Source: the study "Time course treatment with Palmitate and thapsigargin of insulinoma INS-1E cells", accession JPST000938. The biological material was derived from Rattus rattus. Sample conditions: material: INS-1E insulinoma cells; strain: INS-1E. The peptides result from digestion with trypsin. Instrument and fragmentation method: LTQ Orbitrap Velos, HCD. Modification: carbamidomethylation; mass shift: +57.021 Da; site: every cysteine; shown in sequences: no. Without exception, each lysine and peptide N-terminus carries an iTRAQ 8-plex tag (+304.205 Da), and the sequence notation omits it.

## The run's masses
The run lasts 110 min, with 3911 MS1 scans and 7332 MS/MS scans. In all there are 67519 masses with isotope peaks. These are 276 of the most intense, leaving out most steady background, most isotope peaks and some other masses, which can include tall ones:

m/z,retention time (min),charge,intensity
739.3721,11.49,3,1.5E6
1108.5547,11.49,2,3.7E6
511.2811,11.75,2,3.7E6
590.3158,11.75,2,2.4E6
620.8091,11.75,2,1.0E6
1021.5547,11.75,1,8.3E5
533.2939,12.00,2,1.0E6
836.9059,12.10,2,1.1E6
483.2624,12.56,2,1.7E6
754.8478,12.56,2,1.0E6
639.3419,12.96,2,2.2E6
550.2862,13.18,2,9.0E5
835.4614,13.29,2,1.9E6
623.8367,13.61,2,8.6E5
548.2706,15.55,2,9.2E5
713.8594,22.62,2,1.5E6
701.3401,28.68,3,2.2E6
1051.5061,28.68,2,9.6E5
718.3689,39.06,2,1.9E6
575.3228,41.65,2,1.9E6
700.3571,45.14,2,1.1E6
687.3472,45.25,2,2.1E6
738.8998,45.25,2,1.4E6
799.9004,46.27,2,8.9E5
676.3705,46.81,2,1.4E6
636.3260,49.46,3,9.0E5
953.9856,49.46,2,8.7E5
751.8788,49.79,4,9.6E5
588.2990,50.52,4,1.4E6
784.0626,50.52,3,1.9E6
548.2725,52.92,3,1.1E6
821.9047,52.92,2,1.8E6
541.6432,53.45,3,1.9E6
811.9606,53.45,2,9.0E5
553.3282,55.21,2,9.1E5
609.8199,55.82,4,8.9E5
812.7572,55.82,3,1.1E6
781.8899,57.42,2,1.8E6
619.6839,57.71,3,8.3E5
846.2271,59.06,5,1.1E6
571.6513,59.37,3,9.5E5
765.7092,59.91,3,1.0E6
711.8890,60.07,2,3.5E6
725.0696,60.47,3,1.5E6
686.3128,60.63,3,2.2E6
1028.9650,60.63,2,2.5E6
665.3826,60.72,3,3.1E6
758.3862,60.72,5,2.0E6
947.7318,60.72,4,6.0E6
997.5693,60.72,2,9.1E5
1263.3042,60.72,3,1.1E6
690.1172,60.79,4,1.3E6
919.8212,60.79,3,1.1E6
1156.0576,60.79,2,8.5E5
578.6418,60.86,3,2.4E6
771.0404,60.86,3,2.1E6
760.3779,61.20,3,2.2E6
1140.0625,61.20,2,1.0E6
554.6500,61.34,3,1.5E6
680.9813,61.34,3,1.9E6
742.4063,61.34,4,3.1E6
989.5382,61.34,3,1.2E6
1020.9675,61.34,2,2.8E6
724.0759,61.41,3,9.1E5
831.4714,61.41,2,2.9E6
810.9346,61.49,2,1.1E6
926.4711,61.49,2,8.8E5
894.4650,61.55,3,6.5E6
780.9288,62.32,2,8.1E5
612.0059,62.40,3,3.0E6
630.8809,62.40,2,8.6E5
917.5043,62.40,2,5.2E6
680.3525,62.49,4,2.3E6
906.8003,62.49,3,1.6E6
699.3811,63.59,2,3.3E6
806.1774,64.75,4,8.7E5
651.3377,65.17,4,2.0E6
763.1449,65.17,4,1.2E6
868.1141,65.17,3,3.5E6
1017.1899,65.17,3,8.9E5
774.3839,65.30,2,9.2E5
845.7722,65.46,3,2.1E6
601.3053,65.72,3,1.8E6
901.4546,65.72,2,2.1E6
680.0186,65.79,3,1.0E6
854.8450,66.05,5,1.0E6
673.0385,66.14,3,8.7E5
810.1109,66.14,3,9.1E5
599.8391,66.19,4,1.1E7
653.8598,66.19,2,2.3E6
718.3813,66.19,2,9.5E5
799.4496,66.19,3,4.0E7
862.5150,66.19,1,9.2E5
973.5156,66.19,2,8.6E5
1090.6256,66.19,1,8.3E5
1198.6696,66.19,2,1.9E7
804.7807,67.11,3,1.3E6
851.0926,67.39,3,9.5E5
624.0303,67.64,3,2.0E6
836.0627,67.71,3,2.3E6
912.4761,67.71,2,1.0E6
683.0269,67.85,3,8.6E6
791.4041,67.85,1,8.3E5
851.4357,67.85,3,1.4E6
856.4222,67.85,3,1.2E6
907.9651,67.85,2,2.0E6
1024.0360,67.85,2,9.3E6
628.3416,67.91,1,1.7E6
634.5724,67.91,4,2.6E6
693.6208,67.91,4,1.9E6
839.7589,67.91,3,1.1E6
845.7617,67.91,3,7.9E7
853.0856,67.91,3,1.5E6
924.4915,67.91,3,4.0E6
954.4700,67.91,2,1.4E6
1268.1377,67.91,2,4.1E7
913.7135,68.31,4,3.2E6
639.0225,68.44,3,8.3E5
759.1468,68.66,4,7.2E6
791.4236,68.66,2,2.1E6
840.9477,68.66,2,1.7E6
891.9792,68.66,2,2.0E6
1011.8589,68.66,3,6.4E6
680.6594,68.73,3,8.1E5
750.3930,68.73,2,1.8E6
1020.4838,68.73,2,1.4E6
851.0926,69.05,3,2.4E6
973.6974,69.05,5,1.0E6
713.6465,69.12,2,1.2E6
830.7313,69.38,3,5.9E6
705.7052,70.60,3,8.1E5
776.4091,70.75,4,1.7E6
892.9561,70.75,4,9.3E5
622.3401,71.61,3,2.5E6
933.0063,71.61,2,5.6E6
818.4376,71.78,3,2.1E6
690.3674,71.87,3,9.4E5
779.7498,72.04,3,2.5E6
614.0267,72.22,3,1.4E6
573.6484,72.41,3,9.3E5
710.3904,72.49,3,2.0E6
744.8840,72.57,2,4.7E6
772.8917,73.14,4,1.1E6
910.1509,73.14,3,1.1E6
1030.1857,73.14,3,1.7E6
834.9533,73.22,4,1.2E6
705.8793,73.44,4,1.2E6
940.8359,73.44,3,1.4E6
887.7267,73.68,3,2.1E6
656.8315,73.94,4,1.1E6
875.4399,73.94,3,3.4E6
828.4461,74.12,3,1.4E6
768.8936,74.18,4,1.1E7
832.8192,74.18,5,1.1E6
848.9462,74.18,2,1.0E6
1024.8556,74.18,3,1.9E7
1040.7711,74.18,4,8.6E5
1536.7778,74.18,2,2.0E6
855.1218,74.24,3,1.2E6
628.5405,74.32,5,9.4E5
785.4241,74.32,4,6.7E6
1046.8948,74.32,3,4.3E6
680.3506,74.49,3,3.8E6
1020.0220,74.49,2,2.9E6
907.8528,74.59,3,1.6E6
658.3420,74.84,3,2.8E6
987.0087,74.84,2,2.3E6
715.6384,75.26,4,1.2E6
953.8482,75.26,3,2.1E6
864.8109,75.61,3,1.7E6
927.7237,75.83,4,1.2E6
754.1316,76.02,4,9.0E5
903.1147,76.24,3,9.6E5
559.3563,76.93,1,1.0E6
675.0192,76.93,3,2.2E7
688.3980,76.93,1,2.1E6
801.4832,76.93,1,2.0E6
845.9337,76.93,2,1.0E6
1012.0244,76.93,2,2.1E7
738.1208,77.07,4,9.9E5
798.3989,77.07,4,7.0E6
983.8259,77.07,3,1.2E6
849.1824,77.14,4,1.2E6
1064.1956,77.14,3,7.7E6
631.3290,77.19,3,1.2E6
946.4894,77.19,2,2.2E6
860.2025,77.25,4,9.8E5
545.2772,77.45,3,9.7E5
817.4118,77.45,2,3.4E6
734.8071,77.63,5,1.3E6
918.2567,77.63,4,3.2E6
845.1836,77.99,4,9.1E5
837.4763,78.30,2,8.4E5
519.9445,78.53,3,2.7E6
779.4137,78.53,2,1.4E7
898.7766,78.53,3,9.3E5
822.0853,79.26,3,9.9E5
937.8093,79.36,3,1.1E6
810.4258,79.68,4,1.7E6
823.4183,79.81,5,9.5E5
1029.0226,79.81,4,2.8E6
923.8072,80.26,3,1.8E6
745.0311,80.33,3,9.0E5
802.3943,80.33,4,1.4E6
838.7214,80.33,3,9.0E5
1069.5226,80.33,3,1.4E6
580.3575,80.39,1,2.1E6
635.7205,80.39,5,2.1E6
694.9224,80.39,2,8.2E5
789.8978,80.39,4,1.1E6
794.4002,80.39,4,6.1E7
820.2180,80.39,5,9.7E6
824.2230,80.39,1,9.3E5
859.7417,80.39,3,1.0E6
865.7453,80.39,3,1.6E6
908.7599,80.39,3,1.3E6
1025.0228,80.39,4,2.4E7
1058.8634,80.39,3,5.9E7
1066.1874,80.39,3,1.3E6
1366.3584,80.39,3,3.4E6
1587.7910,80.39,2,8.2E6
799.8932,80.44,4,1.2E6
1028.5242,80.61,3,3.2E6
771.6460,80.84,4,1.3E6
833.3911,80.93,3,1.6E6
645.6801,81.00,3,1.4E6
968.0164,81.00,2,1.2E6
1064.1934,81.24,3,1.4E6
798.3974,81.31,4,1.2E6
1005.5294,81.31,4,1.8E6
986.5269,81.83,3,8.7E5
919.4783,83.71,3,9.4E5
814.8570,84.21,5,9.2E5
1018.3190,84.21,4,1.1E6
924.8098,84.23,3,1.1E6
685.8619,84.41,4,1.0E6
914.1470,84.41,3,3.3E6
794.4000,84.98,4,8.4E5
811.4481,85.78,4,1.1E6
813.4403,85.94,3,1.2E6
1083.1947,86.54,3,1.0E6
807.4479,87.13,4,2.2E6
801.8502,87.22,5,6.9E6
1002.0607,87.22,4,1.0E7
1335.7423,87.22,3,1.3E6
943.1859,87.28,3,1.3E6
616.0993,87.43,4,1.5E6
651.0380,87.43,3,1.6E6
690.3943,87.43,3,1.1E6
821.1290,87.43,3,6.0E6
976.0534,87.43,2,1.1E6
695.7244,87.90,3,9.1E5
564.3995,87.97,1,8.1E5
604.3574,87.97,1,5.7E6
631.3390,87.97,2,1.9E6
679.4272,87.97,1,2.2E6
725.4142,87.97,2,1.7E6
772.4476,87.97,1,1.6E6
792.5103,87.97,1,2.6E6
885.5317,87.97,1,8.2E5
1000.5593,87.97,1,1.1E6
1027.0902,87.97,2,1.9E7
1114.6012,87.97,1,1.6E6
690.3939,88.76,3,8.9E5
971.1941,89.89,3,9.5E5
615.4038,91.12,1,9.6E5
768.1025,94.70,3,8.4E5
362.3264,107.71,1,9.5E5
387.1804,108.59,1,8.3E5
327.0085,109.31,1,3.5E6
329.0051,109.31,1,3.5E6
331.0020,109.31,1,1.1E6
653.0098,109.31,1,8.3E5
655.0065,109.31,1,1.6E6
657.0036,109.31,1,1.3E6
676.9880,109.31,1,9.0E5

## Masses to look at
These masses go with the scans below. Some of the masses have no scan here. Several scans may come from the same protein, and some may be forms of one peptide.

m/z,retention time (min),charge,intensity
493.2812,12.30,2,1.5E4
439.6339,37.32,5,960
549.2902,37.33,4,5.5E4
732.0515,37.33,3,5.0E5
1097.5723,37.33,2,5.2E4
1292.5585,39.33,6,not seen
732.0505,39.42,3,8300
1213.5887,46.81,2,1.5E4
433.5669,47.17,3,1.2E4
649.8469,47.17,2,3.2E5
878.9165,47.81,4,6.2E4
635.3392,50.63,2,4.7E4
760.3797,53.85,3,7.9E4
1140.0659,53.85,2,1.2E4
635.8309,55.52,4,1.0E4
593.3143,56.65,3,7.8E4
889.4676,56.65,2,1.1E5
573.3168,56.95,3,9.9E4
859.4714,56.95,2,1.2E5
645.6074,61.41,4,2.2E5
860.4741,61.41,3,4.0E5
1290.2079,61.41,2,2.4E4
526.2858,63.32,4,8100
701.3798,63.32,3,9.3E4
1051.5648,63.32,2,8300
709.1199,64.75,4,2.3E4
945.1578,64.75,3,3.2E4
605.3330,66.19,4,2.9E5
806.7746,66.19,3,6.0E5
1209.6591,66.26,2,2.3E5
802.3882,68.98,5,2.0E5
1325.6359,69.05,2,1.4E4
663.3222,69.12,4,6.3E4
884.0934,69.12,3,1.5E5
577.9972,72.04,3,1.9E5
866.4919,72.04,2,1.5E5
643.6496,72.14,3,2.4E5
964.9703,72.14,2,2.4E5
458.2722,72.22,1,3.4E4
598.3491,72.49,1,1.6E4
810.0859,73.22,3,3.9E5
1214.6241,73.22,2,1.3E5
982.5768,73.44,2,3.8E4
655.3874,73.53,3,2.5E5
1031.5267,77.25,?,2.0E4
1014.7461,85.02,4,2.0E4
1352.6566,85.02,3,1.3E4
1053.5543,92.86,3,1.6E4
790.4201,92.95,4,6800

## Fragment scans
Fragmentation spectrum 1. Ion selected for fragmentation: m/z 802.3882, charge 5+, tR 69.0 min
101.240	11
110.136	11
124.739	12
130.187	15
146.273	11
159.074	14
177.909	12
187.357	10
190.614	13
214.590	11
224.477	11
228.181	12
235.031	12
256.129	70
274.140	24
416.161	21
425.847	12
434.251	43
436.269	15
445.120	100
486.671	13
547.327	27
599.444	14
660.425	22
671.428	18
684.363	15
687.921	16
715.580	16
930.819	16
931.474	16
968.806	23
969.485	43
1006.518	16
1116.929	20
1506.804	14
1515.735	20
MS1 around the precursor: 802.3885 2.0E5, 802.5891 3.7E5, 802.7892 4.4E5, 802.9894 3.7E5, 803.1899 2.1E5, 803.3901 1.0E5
Annotation: none
Top hit: not identified

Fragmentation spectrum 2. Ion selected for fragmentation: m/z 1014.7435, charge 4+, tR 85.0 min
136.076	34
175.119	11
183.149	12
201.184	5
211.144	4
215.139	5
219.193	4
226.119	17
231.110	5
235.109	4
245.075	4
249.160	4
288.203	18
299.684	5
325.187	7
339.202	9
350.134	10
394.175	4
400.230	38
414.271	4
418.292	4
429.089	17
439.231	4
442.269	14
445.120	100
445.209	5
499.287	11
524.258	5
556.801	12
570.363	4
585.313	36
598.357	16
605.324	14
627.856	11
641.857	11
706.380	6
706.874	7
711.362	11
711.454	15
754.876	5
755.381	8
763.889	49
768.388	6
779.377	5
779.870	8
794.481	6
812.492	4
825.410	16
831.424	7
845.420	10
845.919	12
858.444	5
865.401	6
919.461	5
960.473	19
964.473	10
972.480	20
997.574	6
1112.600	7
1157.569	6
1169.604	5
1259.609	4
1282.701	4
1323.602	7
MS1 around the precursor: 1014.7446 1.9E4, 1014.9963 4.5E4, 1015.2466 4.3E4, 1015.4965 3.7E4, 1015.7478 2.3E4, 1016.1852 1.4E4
Annotation:
136.08: imm Y
175.12: y1
183.15: internal PL-CO
211.14: internal PL
215.14: internal IT
235.11: internal YA
245.08: internal ED
288.20: y2
299.68: b3++
325.19: internal PLN
350.13: internal YAD
414.27: a1
439.23: internal PLNN
442.27: b1
499.29: b2
556.80: b8++
570.36: a3
585.31: b9++
598.36: b3
605.32: y5
641.86: b10++
706.38: b11++
706.87: b11++ isotope
754.88: b12-H2O++
755.38: b12-NH3++
763.89: b12++
768.39: y6
779.38: y13++
779.87: y13++ isotope
794.48: b5-H2O
812.49: b5
825.41: y7
845.42: b13++
845.92: b13++ isotope
865.40: y30++++
960.47: b15-H2O++
972.48: y8
997.57: b7
1112.60: b8
1282.70: b10
Top hit: HGVITGQDGIEDYFTLYADVPLNNM(+15.99)FGYSTELR
Est. probability: 99%

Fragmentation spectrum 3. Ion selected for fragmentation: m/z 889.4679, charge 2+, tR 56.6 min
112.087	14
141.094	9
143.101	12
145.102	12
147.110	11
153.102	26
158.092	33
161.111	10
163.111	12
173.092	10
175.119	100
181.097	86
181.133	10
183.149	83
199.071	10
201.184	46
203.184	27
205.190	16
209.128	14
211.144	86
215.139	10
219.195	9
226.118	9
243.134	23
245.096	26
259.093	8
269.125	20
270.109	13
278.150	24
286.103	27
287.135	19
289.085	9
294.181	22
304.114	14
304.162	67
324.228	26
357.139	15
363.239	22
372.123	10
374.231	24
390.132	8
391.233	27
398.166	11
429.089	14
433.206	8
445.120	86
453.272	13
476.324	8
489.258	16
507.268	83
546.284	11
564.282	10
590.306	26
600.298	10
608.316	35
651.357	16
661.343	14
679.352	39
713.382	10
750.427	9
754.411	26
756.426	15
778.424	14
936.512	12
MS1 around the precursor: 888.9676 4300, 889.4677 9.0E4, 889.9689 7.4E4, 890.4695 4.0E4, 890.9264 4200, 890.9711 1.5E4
Annotation:
112.09: imm R-NH3
158.09: y1-NH3
175.12: y1
287.14: y2-NH3
304.16: y2
324.23: internal PLL
433.21: y3
453.27: internal PLLE
489.26: b2-H2O
507.27: b2
546.28: y4
590.31: b3-H2O
608.32: b3
651.36: a4
661.34: b4-H2O
679.35: b4
750.43: a5
756.43: y6
778.42: b5
936.51: y8-CH4SO
Top hit: SDTAVPM(+15.99)PLLEER
Est. probability: 99%

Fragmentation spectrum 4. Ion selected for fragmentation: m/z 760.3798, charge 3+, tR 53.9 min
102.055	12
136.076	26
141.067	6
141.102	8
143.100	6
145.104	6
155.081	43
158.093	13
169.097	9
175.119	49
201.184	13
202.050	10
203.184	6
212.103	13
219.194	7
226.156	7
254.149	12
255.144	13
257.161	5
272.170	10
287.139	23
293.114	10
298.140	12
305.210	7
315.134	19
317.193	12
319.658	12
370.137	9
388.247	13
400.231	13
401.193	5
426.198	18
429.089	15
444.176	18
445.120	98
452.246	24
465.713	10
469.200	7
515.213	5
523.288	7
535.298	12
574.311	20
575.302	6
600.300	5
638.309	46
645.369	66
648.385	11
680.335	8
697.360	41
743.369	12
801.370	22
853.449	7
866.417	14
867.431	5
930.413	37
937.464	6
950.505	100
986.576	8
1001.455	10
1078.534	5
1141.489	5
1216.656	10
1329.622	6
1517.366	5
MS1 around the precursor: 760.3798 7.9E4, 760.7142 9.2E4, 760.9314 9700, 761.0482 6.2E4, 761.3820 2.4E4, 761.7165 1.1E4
Annotation:
102.06: imm E
136.08: imm Y
141.10: internal PA-CO
155.08: internal PG
158.09: y1-NH3
169.10: internal PA
175.12: y1
254.15: internal VPG
255.14: y2-NH3
272.17: y2
293.11: internal YE
298.14: internal PAE
305.21: tag ion
400.23: y3
426.20: internal PAEQ
452.25: b1
523.29: b2
574.31: b3-CH4SO
600.30: y5
638.31: b3
680.34: y6-NH3
697.36: y6
801.37: b4
853.45: y8
866.42: b5-CH4SO
867.43: b5-CH4SO isotope
930.41: b5
937.46: b6-CH4SO
950.51: y9
1001.46: b6
1329.62: b10
Top hit: M(+15.99)ADYEAASAVPGVPAEQPR
Est. probability: 99%

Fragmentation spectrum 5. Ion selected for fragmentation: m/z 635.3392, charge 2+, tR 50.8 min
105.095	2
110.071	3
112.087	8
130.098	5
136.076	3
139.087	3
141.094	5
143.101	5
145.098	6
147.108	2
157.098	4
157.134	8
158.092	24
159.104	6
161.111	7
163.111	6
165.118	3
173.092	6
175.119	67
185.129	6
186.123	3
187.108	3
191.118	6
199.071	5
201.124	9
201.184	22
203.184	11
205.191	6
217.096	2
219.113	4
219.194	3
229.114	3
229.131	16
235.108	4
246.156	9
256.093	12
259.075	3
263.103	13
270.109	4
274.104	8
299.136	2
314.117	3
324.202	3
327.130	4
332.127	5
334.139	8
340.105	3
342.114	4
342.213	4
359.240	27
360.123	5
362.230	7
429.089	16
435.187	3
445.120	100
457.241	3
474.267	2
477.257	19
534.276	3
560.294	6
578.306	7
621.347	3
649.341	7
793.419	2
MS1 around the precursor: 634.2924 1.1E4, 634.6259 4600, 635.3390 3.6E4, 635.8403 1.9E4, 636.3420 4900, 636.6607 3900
Annotation:
112.09: imm R-NH3
158.09: y1-NH3
175.12: y1
229.13: y2-NH3
246.16: y2
334.14: internal AFD
342.21: y3-NH3
359.24: y3
362.23: b1
435.19: internal DTAF
457.24: y4-NH3
474.27: y4
477.26: b2
560.29: b3-H2O
578.31: b3
621.35: y5
649.34: b4
793.42: y7
Top hit: GDTAFDLAR
Est. probability: 99%

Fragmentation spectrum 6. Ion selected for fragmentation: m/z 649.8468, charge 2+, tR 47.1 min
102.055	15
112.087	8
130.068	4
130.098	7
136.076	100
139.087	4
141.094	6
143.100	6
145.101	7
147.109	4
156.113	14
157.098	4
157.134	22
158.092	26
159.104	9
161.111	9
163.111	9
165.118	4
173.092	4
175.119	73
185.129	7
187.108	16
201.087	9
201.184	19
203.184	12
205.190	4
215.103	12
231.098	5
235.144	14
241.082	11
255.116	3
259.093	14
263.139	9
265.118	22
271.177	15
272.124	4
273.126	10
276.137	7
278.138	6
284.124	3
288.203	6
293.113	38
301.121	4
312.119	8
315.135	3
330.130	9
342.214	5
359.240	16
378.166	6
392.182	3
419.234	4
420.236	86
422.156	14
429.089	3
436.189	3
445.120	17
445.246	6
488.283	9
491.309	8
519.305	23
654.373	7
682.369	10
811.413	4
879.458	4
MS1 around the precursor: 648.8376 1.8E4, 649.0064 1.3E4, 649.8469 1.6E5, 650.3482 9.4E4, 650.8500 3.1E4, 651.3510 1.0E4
Annotation:
102.06: imm E
112.09: imm R-NH3
136.08: imm Y
157.13: internal AI-CO
158.09: y1-NH3
173.09: internal EA-CO
175.12: y1
185.13: internal AI
201.09: internal EA
231.10: internal EE-CO
235.14: internal VY-CO
241.08: internal EE-H2O
259.09: internal EE
263.14: internal VY
265.12: internal YE-CO
271.18: y2-NH3
288.20: y2
293.11: internal YE
312.12: internal EEA-H2O
330.13: internal EEA
342.21: y3-NH3
359.24: y3
392.18: internal VYE
420.24: b1
422.16: internal YEE
488.28: y4
491.31: a2
519.31: b2
654.37: a3
682.37: b3
811.41: b4
879.46: y7
Top hit: DVYEEAIR
Est. probability: 99%

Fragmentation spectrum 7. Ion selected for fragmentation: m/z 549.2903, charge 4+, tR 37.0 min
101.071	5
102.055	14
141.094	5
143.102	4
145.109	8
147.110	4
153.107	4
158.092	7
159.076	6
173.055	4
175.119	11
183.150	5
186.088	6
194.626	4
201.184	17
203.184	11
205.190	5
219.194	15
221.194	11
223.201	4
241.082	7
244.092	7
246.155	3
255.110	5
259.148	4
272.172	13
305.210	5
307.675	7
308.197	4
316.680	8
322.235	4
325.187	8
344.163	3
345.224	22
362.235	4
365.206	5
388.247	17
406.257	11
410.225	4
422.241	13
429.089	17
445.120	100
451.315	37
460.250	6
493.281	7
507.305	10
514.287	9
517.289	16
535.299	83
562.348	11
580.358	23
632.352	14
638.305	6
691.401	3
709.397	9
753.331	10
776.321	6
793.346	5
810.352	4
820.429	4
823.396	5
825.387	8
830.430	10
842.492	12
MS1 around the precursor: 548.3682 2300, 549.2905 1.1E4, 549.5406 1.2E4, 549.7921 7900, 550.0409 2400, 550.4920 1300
Annotation:
101.07: imm Q
102.06: imm E
244.09: internal AGD
305.21: tag ion
308.20: internal PPL
325.19: internal PLN
406.26: b1
410.23: y4-H2O++
422.24: internal PPLN
451.32: y1
493.28: internal PPLNA
507.31: a2
517.29: b2-H2O
535.30: b2
562.35: y2-H2O
580.36: y2
632.35: b3
709.40: y3
820.43: y4-NH3
830.43: y13++
842.49: b5
Top hit: TEPPLNASAGDQEEK
Est. probability: 99%

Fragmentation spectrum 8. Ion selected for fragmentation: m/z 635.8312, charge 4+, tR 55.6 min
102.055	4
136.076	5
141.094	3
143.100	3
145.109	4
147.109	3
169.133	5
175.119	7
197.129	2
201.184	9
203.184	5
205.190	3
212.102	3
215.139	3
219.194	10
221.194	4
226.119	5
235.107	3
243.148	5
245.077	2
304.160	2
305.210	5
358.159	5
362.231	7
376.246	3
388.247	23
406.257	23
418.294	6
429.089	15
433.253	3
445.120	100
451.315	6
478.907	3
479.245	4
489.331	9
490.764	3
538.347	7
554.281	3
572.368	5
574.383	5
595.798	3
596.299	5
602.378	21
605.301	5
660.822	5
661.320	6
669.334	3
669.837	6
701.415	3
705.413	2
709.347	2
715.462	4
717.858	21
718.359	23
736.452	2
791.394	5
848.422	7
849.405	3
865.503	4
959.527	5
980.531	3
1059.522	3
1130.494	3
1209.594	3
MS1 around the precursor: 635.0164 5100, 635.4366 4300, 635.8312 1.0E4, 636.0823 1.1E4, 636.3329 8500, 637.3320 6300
Annotation:
102.06: imm E
175.12: y1
304.16: y2
305.21: tag ion
358.16: internal LED
406.26: b1
433.25: y4++
478.91: y9+++
479.25: y9+++ isotope
490.76: y5++
554.28: internal PVLED
574.38: a3
596.30: y7-H2O++
602.38: b3
605.30: y7++
660.82: y8-NH3++
661.32: y8-NH3++ isotope
669.33: y8++
709.35: y9-NH3++
715.46: b4
717.86: y9++
718.36: y9++ isotope
736.45: y3
791.39: y10++
865.50: y4
959.53: b6
980.53: y5
1059.52: y15-NH3++
1209.59: y7
Top hit: TPVLEDFPQNDDEKER
Est. probability: 99%

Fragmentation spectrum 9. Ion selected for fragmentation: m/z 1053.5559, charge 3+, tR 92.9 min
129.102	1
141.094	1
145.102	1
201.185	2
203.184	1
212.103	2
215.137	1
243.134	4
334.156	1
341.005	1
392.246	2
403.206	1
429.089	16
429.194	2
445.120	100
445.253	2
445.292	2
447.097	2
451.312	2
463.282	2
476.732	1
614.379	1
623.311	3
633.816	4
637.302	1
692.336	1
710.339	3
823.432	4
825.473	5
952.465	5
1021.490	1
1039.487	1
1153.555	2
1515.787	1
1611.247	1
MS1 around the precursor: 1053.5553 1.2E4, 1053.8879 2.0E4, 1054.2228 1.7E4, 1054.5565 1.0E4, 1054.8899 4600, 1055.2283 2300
Annotation:
392.25: b1
451.31: y1
463.28: b2
614.38: y2
623.31: b3
692.34: b4-H2O
710.34: b4
823.43: b5
825.47: y4
952.47: b6
1021.49: b7-H2O
1039.49: b7
1153.56: b8
Top hit: SACSLESNLEGLAGVLEADLPNYK
Est. probability: 90%

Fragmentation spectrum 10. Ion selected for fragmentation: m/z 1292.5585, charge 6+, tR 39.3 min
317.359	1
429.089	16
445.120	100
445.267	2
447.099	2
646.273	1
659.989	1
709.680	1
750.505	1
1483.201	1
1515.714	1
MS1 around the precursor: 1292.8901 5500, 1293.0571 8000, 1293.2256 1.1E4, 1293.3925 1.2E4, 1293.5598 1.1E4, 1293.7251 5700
Annotation: none
Top hit: unassigned

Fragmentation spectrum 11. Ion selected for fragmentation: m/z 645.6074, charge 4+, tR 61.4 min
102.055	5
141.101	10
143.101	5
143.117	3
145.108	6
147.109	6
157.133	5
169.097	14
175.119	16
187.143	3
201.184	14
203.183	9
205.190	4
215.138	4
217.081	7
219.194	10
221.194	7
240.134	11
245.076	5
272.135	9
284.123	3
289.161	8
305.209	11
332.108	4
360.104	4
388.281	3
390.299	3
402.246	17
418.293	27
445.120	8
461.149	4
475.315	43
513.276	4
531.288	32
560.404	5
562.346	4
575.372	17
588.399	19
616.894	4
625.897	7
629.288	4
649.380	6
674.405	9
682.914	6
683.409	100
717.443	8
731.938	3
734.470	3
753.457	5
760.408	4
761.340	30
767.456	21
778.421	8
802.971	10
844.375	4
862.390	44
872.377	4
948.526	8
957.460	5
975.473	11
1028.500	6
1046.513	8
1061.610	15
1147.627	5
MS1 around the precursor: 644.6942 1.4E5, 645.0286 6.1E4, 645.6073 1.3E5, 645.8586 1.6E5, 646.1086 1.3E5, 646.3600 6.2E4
Annotation:
102.06: imm E
141.10: internal PA-CO
169.10: internal PA
175.12: y1
187.14: internal LT-CO
215.14: internal LT
217.08: internal TD
240.13: internal PAA
245.08: internal DE
272.14: y2-NH3
284.12: internal DPA
289.16: y2
305.21: tag ion
332.11: internal TDD
360.10: internal DDE
390.30: a1
402.25: y3
418.29: b1
461.15: internal TDDE
475.32: b2
513.28: y4-H2O
531.29: y4
560.40: a3
562.35: internal EK
575.37: b5++
588.40: b3
616.89: b6-H2O++
625.90: b6++
629.29: y5-NH3
649.38: internal KTD
674.41: b7-H2O++
683.41: b7++
717.44: b4
731.94: b8++
761.34: y6
767.46: b9++
778.42: internal EKTD
802.97: b10++
844.38: y7-H2O
862.39: y7
957.46: y8-H2O
975.47: y8
1028.50: y9-H2O
1046.51: y9
Top hit: LGIEKTDPAALTDDEINR
Est. probability: 99%

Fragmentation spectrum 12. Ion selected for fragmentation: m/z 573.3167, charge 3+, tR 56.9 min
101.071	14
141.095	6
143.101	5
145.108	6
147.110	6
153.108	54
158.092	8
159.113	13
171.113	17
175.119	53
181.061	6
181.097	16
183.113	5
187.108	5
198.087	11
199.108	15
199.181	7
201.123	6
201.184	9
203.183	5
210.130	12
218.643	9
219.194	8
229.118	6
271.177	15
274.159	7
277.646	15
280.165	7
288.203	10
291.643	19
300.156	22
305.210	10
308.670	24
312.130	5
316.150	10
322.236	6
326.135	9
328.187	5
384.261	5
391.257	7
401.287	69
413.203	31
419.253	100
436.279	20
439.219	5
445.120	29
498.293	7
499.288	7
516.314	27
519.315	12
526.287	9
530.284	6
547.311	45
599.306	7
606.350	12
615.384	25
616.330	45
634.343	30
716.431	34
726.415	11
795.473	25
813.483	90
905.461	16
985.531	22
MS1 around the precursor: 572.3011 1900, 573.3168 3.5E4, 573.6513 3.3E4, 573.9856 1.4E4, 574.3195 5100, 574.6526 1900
Annotation:
101.07: imm Q
158.09: y1-NH3
159.11: internal SV-CO
171.11: internal PT-CO
175.12: y1
181.10: internal PT-H2O
183.11: internal TV-H2O
187.11: internal SV
199.11: internal PT
201.12: internal TV
229.12: internal DL
271.18: y2-NH3
288.20: y2
305.21: tag ion
316.15: internal TVD
328.19: internal VDL
384.26: y3-NH3
391.26: a1
401.29: y3
413.20: internal DPTV
419.25: b1
499.29: y4-NH3
516.31: y4
519.32: a2
526.29: internal PTVDL
530.28: b2-NH3
547.31: b2
606.35: a3
615.38: y5
616.33: b3-H2O
634.34: b3
716.43: y6
795.47: y7-H2O
813.48: y7
905.46: b6
985.53: y9
Top hit: NQSVGDPTVDLIR
Est. probability: 99%

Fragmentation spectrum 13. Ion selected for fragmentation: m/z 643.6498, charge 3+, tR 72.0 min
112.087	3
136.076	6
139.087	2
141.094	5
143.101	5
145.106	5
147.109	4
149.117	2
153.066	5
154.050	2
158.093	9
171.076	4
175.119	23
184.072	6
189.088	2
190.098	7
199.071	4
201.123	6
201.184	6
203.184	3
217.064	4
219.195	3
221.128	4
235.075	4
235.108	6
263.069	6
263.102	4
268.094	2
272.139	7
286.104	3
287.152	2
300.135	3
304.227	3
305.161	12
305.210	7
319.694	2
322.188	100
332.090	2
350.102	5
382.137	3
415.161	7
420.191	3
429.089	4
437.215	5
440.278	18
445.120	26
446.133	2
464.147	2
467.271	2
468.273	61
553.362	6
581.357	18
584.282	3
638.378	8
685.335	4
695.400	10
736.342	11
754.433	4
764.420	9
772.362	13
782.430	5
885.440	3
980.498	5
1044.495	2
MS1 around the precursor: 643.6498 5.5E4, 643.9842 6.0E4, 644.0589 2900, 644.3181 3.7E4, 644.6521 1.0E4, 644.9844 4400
Annotation:
112.09: imm R-NH3
136.08: imm Y
158.09: y1-NH3
171.08: internal ST-H2O
175.12: y1
189.09: internal ST
201.12: internal LS
217.06: internal SM(+15.99)-H2O
235.08: internal SM(+15.99)
235.11: internal FD-CO
263.07: internal M(+15.99)D
263.10: internal FD
305.16: y2-NH3
305.21: tag ion
322.19: y2
332.09: internal SM(+15.99)D-H2O
350.10: internal SM(+15.99)D
420.19: y3-NH3
437.22: y3
440.28: a1
468.27: b1
553.36: a2
581.36: b2
584.28: y4
638.38: b3
685.34: y5
695.40: b4
754.43: a5
764.42: b5-H2O
772.36: y6
782.43: b5
885.44: y7
980.50: b7-CH4SO
1044.50: b7
Top hit: YLGGSM(+15.99)DLSTFDFR
Est. probability: 99%

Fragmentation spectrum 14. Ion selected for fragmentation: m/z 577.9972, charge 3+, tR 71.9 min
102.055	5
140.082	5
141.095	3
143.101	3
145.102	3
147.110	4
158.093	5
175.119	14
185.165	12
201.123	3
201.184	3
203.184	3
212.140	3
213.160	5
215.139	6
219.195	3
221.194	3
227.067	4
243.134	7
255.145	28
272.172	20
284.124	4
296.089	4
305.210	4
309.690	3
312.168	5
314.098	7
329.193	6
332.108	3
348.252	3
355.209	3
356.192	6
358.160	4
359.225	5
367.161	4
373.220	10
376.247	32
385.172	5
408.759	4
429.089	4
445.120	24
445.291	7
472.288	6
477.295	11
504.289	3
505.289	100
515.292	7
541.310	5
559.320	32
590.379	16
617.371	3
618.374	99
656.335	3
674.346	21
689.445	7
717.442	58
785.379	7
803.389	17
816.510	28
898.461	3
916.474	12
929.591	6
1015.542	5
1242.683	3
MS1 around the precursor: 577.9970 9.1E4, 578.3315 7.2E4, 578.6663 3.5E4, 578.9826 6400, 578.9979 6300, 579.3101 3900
Annotation:
102.06: imm E
158.09: y1-NH3
175.12: y1
185.17: internal LV-CO
201.12: internal VT
213.16: internal LV
215.14: internal EL-CO
243.13: internal EL
255.15: y2-NH3
272.17: y2
305.21: tag ion
314.10: internal EDS-H2O
332.11: internal EDS
348.25: a1
355.21: y3-H2O
356.19: y3-NH3
358.16: internal IED
373.22: y3
376.25: b1
472.29: y4
477.30: a2
505.29: b2
541.31: y5-H2O
559.32: y5
590.38: a3
618.37: b3
656.34: y6-H2O
674.35: y6
689.45: a4
717.44: b4
785.38: y7-H2O
803.39: y7
816.51: b5
898.46: y8-H2O
916.47: y8
929.59: b6
1015.54: y9
1242.68: b9-H2O
Top hit: AELVVIEDSVTPR
Est. probability: 99%

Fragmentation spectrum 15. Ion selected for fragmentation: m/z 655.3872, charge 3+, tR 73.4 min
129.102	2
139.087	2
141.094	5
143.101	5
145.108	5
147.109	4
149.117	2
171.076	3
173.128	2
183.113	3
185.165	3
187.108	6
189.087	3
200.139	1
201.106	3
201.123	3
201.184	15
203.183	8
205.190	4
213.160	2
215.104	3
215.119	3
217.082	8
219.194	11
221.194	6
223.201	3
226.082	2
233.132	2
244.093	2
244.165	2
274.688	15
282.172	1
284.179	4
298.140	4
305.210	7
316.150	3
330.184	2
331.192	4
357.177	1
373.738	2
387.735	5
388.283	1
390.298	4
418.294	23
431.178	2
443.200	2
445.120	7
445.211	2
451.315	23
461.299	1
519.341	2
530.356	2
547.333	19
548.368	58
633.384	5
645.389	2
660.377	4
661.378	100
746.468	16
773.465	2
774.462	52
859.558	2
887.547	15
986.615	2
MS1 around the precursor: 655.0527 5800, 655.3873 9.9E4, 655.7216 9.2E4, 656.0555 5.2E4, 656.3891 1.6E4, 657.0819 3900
Annotation:
173.13: internal VT-CO
183.11: internal VT-H2O
185.17: internal IV-CO
187.11: internal DV-CO
189.09: internal TD-CO
201.12: internal VT
213.16: internal IV
215.10: internal DV
217.08: internal TD
226.08: internal EN-H2O
244.09: internal EN
274.69: y2++
298.14: internal VTD-H2O
305.21: tag ion
316.15: internal VTD
357.18: internal ENI
390.30: a1
418.29: b1
431.18: internal TDVD
451.32: y1
519.34: a2
530.36: y2-H2O
547.33: b2
548.37: y2
633.38: a3
645.39: y3-H2O
661.38: b3
746.47: a4
774.46: b4
859.56: a5
887.55: b5
986.62: b6
Top hit: LENIIVTDVDPK
Est. probability: 99%

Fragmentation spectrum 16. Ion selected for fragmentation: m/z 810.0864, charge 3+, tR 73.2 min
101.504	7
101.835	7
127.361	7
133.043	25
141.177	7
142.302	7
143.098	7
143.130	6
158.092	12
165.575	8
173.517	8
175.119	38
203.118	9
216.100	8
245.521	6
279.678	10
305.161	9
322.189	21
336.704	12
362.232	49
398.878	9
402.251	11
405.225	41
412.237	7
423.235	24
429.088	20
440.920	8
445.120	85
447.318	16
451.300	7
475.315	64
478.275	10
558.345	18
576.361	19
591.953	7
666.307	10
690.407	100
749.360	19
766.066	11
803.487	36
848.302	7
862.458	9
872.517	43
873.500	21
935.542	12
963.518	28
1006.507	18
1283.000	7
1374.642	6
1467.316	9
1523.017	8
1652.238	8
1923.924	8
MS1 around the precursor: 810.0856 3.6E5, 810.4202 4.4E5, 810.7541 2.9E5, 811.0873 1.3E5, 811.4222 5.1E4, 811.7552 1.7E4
Annotation:
133.04: imm C(cam)
158.09: y1-NH3
175.12: y1
203.12: y3-H2O++
216.10: internal TN
322.19: y2
362.23: b1
405.23: y3-H2O
423.24: y3
447.32: a2
475.32: b2
558.35: b3-H2O
576.36: b3
666.31: y6
690.41: b4
749.36: y7-H2O
803.49: b5
862.46: y8-H2O
963.52: b6
1006.51: y10-H2O
Top hit: GITNLCVIGGDGSLTGADTFR
Est. probability: 99%

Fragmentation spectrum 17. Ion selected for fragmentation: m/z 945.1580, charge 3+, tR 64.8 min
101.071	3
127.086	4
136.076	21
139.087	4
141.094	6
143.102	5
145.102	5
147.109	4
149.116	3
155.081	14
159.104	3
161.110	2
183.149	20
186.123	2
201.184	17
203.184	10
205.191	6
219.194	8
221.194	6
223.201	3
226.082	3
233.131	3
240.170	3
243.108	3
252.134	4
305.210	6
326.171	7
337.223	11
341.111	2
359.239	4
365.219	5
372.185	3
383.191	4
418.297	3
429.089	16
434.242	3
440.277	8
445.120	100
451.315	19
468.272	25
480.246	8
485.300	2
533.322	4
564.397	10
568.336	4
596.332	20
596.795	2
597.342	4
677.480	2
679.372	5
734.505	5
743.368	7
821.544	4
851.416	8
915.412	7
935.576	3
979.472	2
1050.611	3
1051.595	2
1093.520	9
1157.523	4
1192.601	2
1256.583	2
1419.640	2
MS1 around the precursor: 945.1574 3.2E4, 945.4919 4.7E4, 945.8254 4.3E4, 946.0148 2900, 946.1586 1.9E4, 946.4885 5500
Annotation:
101.07: imm Q
136.08: imm Y
252.13: internal PGP
305.21: tag ion
326.17: internal PID
359.24: y4-NH3++
365.22: internal PGPI
372.19: internal NSGL
383.19: internal GPID
440.28: a1
451.32: y1
468.27: b1
480.25: internal PGPID
564.40: y2
568.34: a2
596.33: b2
597.34: b2 isotope
677.48: y3
679.37: b3-CH4SO
734.51: y4
743.37: b3
821.54: y5
851.42: b5-CH4SO
915.41: b5
935.58: y6
979.47: b6-CH4SO
1050.61: y7
1093.52: b7-CH4SO
1157.52: b7
1256.58: b8
1419.64: b9
Top hit: YQM(+15.99)GDQNVYPGPIDNSGLLK
Est. probability: 99%

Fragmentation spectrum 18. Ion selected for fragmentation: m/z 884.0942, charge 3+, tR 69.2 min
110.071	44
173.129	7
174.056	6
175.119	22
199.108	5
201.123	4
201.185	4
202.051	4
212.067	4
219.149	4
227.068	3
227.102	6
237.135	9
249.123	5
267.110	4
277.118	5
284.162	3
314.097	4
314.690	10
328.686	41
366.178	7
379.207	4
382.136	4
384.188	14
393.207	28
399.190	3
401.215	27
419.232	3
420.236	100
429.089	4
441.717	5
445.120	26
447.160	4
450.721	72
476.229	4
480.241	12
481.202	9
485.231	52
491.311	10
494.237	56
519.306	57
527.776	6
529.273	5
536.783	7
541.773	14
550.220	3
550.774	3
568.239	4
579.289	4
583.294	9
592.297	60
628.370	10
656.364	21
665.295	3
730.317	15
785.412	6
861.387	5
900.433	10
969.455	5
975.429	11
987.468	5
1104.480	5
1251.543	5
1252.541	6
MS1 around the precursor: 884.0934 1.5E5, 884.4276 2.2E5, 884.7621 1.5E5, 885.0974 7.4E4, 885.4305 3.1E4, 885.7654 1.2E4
Annotation:
110.07: imm H
173.13: internal SL-CO
175.12: y1
199.11: internal PE-CO
201.12: internal SL
227.10: internal PE
237.14: internal VH
249.12: internal FE-CO
267.11: internal HE
277.12: internal FE
328.69: b3++
366.18: internal VHE
382.14: internal HED
384.19: y3-NH3
393.21: b4++
401.22: y3
420.24: b1
441.72: b5-H2O++
447.16: internal NNW(+31.99)
450.72: b5++
481.20: internal VHED
485.23: b6-H2O++
491.31: a2
494.24: b6++
519.31: b2
529.27: y4
541.77: b7-H2O++
550.77: b7++
592.30: b8-H2O++
628.37: a3
656.36: b3
730.32: y5-NH3
785.41: b4
861.39: y6
900.43: b5
969.46: b6-H2O
975.43: y7
987.47: b6
1104.48: y8
1251.54: y9
1252.54: y9 isotope
Top hit: DVHEDSLTVVFENNW(+31.99)QPER
Est. probability: 90%

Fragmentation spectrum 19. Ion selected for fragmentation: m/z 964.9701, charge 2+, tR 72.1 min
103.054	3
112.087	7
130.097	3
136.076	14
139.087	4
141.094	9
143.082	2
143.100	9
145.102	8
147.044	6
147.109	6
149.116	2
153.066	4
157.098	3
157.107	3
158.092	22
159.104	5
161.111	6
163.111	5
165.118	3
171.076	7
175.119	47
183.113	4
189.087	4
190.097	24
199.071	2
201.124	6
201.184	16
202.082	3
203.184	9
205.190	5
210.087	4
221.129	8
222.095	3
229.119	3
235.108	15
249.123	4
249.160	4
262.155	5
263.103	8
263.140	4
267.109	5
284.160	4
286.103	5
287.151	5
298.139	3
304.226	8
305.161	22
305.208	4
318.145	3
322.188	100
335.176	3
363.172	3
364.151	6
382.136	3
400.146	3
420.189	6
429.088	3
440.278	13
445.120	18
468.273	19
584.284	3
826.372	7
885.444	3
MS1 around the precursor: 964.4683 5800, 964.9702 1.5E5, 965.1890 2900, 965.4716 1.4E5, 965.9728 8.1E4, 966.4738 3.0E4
The same neutral mass as scan 13, in a different charge state and at about the same time. Shared peaks include scan 13's b1, y1, y2, y4 and y7.
Annotation:
112.09: imm R-NH3
136.08: imm Y
157.11: y1-H2O
158.09: y1-NH3
171.08: internal ST-H2O
175.12: y1
183.11: internal LS-H2O
189.09: internal ST
201.12: internal LS
202.08: internal GGS
221.13: internal TF-CO
229.12: internal DL
235.11: internal FD-CO
249.12: internal TF
263.10: internal FD
305.16: y2-NH3
305.21: tag ion
322.19: y2
364.15: internal TFD
420.19: y3-NH3
440.28: a1
468.27: b1
584.28: y4
885.44: y7
Top hit: YLGGSM(+15.99)DLSTFDFR
Est. probability: 90%

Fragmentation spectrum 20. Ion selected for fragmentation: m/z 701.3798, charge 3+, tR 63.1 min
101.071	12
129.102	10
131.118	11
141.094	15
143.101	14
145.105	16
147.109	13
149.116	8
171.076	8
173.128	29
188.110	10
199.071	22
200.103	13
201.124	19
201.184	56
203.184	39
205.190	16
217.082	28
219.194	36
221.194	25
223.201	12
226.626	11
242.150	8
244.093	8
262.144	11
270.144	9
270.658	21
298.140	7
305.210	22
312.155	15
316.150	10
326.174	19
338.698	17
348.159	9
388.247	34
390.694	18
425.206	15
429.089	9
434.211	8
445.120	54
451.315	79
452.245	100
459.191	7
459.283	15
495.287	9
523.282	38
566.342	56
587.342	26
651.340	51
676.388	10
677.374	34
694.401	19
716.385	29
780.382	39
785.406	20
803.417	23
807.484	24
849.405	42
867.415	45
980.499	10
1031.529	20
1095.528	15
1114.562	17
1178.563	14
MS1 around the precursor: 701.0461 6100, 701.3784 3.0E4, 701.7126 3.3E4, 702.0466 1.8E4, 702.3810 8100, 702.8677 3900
Annotation:
101.07: imm Q
173.13: internal SL-CO
199.07: internal ES-H2O
200.10: internal AQ
201.12: internal SL
217.08: internal ES
242.15: internal LQ
244.09: internal QD
298.14: internal SLD-H2O
305.21: tag ion
316.15: internal SLD
338.70: y3-H2O++
451.32: y1
452.25: b1
459.28: b2-CH4SO
495.29: a2
523.28: b2
566.34: y2
587.34: b3-CH4SO
651.34: b3
676.39: y3-H2O
677.37: y3-NH3
694.40: y3
716.39: b4-CH4SO
780.38: b4
803.42: b5-CH4SO
807.48: y4
849.41: b5-H2O
867.42: b5
980.50: b6
1031.53: b7-CH4SO
1095.53: b7
1178.56: b8-H2O
Top hit: M(+15.99)AQESLDTVLQDK
Est. probability: 99%

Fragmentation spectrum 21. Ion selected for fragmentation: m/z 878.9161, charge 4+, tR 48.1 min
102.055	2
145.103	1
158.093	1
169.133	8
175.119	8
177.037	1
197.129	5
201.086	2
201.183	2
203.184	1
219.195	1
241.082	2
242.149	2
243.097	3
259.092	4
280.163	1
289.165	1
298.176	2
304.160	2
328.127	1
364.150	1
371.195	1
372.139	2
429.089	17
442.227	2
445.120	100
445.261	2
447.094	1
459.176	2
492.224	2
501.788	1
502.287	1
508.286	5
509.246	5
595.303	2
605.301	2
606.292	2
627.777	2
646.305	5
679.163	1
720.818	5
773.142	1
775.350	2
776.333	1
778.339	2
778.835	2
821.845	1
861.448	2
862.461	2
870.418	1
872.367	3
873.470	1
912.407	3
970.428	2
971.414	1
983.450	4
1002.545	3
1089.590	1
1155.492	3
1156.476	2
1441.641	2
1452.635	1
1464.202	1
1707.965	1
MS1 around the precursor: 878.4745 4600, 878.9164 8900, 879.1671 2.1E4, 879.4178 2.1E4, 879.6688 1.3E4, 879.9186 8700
Annotation: none
Top hit: not identified

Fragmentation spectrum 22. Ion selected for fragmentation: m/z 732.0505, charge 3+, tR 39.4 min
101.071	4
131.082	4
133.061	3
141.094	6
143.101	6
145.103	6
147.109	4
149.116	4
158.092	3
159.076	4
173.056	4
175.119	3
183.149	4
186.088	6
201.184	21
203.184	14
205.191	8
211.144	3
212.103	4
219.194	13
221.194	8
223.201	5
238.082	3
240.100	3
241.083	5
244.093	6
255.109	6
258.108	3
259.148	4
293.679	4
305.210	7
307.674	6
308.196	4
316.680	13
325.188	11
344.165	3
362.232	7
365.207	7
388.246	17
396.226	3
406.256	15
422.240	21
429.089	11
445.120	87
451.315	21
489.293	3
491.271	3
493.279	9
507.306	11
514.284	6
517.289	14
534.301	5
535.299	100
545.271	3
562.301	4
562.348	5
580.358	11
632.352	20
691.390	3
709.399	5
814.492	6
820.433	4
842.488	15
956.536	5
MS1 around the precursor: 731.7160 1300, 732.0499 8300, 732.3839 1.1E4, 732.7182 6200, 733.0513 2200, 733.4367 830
Same neutral mass as scan 7, in a different charge state, but 2 min later. Recurring here: scan 7's b1, b2, b3, b5, y1, y2 and y3.
Annotation:
101.07: imm Q
244.09: internal AGD
305.21: tag ion
308.20: internal PPL
325.19: internal PLN
396.23: internal PLNA
406.26: b1
422.24: internal PPLN
451.32: y1
493.28: internal PPLNA
507.31: a2
517.29: b2-H2O
535.30: b2
562.35: y2-H2O
580.36: y2
632.35: b3
691.39: y3-H2O
709.40: y3
814.49: a5
820.43: y4-NH3
842.49: b5
956.54: b6
Top hit: TEPPLNASAGDQEEK
Est. probability: 99%

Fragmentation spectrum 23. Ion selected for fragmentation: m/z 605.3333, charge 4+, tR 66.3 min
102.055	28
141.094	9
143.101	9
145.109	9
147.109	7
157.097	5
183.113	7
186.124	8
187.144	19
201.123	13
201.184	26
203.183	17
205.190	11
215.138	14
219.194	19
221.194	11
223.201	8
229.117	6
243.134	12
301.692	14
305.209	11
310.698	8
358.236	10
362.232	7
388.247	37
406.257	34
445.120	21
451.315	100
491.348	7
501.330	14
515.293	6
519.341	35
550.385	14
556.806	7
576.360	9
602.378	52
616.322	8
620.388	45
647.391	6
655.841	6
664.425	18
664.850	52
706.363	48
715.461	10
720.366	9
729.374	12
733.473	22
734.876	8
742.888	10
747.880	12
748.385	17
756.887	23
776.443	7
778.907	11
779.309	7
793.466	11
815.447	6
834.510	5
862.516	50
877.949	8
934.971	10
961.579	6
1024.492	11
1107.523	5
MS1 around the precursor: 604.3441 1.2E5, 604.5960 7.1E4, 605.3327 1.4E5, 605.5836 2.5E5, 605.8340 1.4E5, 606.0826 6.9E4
Annotation:
102.06: imm E
187.14: internal IT-CO
201.12: internal EV-CO
215.14: internal IT
229.12: internal EV
243.13: internal LE
305.21: tag ion
406.26: b1
451.32: y1
491.35: a2
501.33: b2-H2O
519.34: b2
550.39: y2
602.38: b3-H2O
616.32: y8++
620.39: b3
647.39: y3-NH3
655.84: y9-H2O++
664.43: y3
664.85: y9++
715.46: b4-H2O
720.37: y10-H2O++
729.37: y10++
733.47: b4
776.44: y4-NH3
778.91: y11++
793.47: y4
834.51: a5
862.52: b5
961.58: b6
Top hit: TITLEVEPSDTIENVK with a sodium ion in place of a proton (+21.982 Da) (unlocalised)
Est. probability: 90%

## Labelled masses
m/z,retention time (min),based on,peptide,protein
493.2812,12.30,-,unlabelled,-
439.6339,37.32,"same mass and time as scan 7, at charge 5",TEPPLNASAGDQEEK,Hyou1
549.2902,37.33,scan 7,TEPPLNASAGDQEEK,Hyou1
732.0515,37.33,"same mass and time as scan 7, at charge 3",TEPPLNASAGDQEEK,Hyou1
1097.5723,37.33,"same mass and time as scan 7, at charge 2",TEPPLNASAGDQEEK,Hyou1
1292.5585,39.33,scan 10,unlabelled,-
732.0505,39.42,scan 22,TEPPLNASAGDQEEK,Hyou1
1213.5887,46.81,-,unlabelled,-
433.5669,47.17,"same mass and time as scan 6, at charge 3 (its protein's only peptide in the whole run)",DVYEEAIR,Xab2 (rests on one peptide)
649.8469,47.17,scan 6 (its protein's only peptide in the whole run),DVYEEAIR,Xab2 (rests on one peptide)
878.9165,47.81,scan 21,unlabelled,-
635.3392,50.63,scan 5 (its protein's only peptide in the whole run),GDTAFDLAR,Cdkn2c (rests on one peptide)
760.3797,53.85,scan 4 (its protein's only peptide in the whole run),M(+15.99)ADYEAASAVPGVPAEQPR,Timm10b (rests on one peptide)
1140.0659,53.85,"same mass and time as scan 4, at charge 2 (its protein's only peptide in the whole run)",M(+15.99)ADYEAASAVPGVPAEQPR,Timm10b (rests on one peptide)
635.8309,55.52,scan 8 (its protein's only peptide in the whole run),TPVLEDFPQNDDEKER,Ncaph (rests on one peptide)
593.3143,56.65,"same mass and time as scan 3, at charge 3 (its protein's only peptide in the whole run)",SDTAVPM(+15.99)PLLEER,Qng1 (rests on one peptide)
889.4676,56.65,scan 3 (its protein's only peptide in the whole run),SDTAVPM(+15.99)PLLEER,Qng1 (rests on one peptide)
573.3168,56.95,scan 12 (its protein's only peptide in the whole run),NQSVGDPTVDLIR,Scarb2 (rests on one peptide)
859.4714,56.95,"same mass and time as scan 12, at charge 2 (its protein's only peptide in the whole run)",NQSVGDPTVDLIR,Scarb2 (rests on one peptide)
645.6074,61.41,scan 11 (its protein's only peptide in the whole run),LGIEKTDPAALTDDEINR,Mthfd1 (rests on one peptide)
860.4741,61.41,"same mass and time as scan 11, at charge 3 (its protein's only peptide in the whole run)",LGIEKTDPAALTDDEINR,Mthfd1 (rests on one peptide)
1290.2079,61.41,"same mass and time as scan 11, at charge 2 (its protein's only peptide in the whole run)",LGIEKTDPAALTDDEINR,Mthfd1 (rests on one peptide)
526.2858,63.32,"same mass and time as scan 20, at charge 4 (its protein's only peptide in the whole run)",M(+15.99)AQESLDTVLQDK,Sugp2 (rests on one peptide)
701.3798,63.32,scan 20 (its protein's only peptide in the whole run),M(+15.99)AQESLDTVLQDK,Sugp2 (rests on one peptide)
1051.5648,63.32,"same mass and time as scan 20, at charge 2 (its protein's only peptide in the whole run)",M(+15.99)AQESLDTVLQDK,Sugp2 (rests on one peptide)
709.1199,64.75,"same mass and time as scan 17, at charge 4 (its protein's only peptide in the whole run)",YQM(+15.99)GDQNVYPGPIDNSGLLK,Usp15 (rests on one peptide)
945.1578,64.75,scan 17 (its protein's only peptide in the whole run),YQM(+15.99)GDQNVYPGPIDNSGLLK,Usp15 (rests on one peptide)
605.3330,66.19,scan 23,TITLEVEPSDTIENVK + a sodium ion in place of a proton (+21.982 Da) (site open),Rps27a (or a close relative)
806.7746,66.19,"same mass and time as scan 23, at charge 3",TITLEVEPSDTIENVK with a sodium ion in place of a proton (+21.982 Da) (unlocalised),Rps27a (or a close relative)
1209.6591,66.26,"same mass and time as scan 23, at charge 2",TITLEVEPSDTIENVK with a sodium ion in place of a proton (+21.982 Da) (unlocalised),Rps27a (or a close relative)
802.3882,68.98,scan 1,unlabelled,-
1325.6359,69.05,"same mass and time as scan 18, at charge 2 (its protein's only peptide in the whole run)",DVHEDSLTVVFENNW(+31.99)QPER,RNA-binding protein FXR1 (A0ABK0LNT8) (rests on one peptide)
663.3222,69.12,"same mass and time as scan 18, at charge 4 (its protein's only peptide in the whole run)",DVHEDSLTVVFENNW(+31.99)QPER,RNA-binding protein FXR1 (A0ABK0LNT8) (rests on one peptide)
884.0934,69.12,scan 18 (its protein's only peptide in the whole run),DVHEDSLTVVFENNW(+31.99)QPER,RNA-binding protein FXR1 (A0ABK0LNT8) (rests on one peptide)
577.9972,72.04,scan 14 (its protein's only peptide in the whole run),AELVVIEDSVTPR,Palm (rests on one peptide)
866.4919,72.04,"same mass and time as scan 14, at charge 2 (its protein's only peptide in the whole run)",AELVVIEDSVTPR,Palm (rests on one peptide)
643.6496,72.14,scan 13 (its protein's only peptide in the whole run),YLGGSM(+15.99)DLSTFDFR,Mbd3 (rests on one peptide)
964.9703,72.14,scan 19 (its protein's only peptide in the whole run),YLGGSM(+15.99)DLSTFDFR,Mbd3 (rests on one peptide)
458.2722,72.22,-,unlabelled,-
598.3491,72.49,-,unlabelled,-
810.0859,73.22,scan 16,GITNLCVIGGDGSLTGADTFR,Pfkm
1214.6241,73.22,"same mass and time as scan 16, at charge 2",GITNLCVIGGDGSLTGADTFR,Pfkm
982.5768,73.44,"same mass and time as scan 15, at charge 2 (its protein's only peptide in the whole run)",LENIIVTDVDPK,Vps13c (rests on one peptide)
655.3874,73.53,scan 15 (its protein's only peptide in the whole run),LENIIVTDVDPK,Vps13c (rests on one peptide)
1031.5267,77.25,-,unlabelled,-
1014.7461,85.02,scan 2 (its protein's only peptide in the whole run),HGVITGQDGIEDYFTLYADVPLNNM(+15.99)FGYSTELR,Gfm1 (rests on one peptide)
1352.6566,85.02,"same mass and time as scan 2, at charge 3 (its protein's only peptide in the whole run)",HGVITGQDGIEDYFTLYADVPLNNM(+15.99)FGYSTELR,Gfm1 (rests on one peptide)
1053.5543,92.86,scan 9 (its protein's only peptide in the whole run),SACSLESNLEGLAGVLEADLPNYK,Ncbp1 (rests on one peptide)
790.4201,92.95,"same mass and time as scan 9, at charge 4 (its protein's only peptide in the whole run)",SACSLESNLEGLAGVLEADLPNYK,Ncbp1 (rests on one peptide)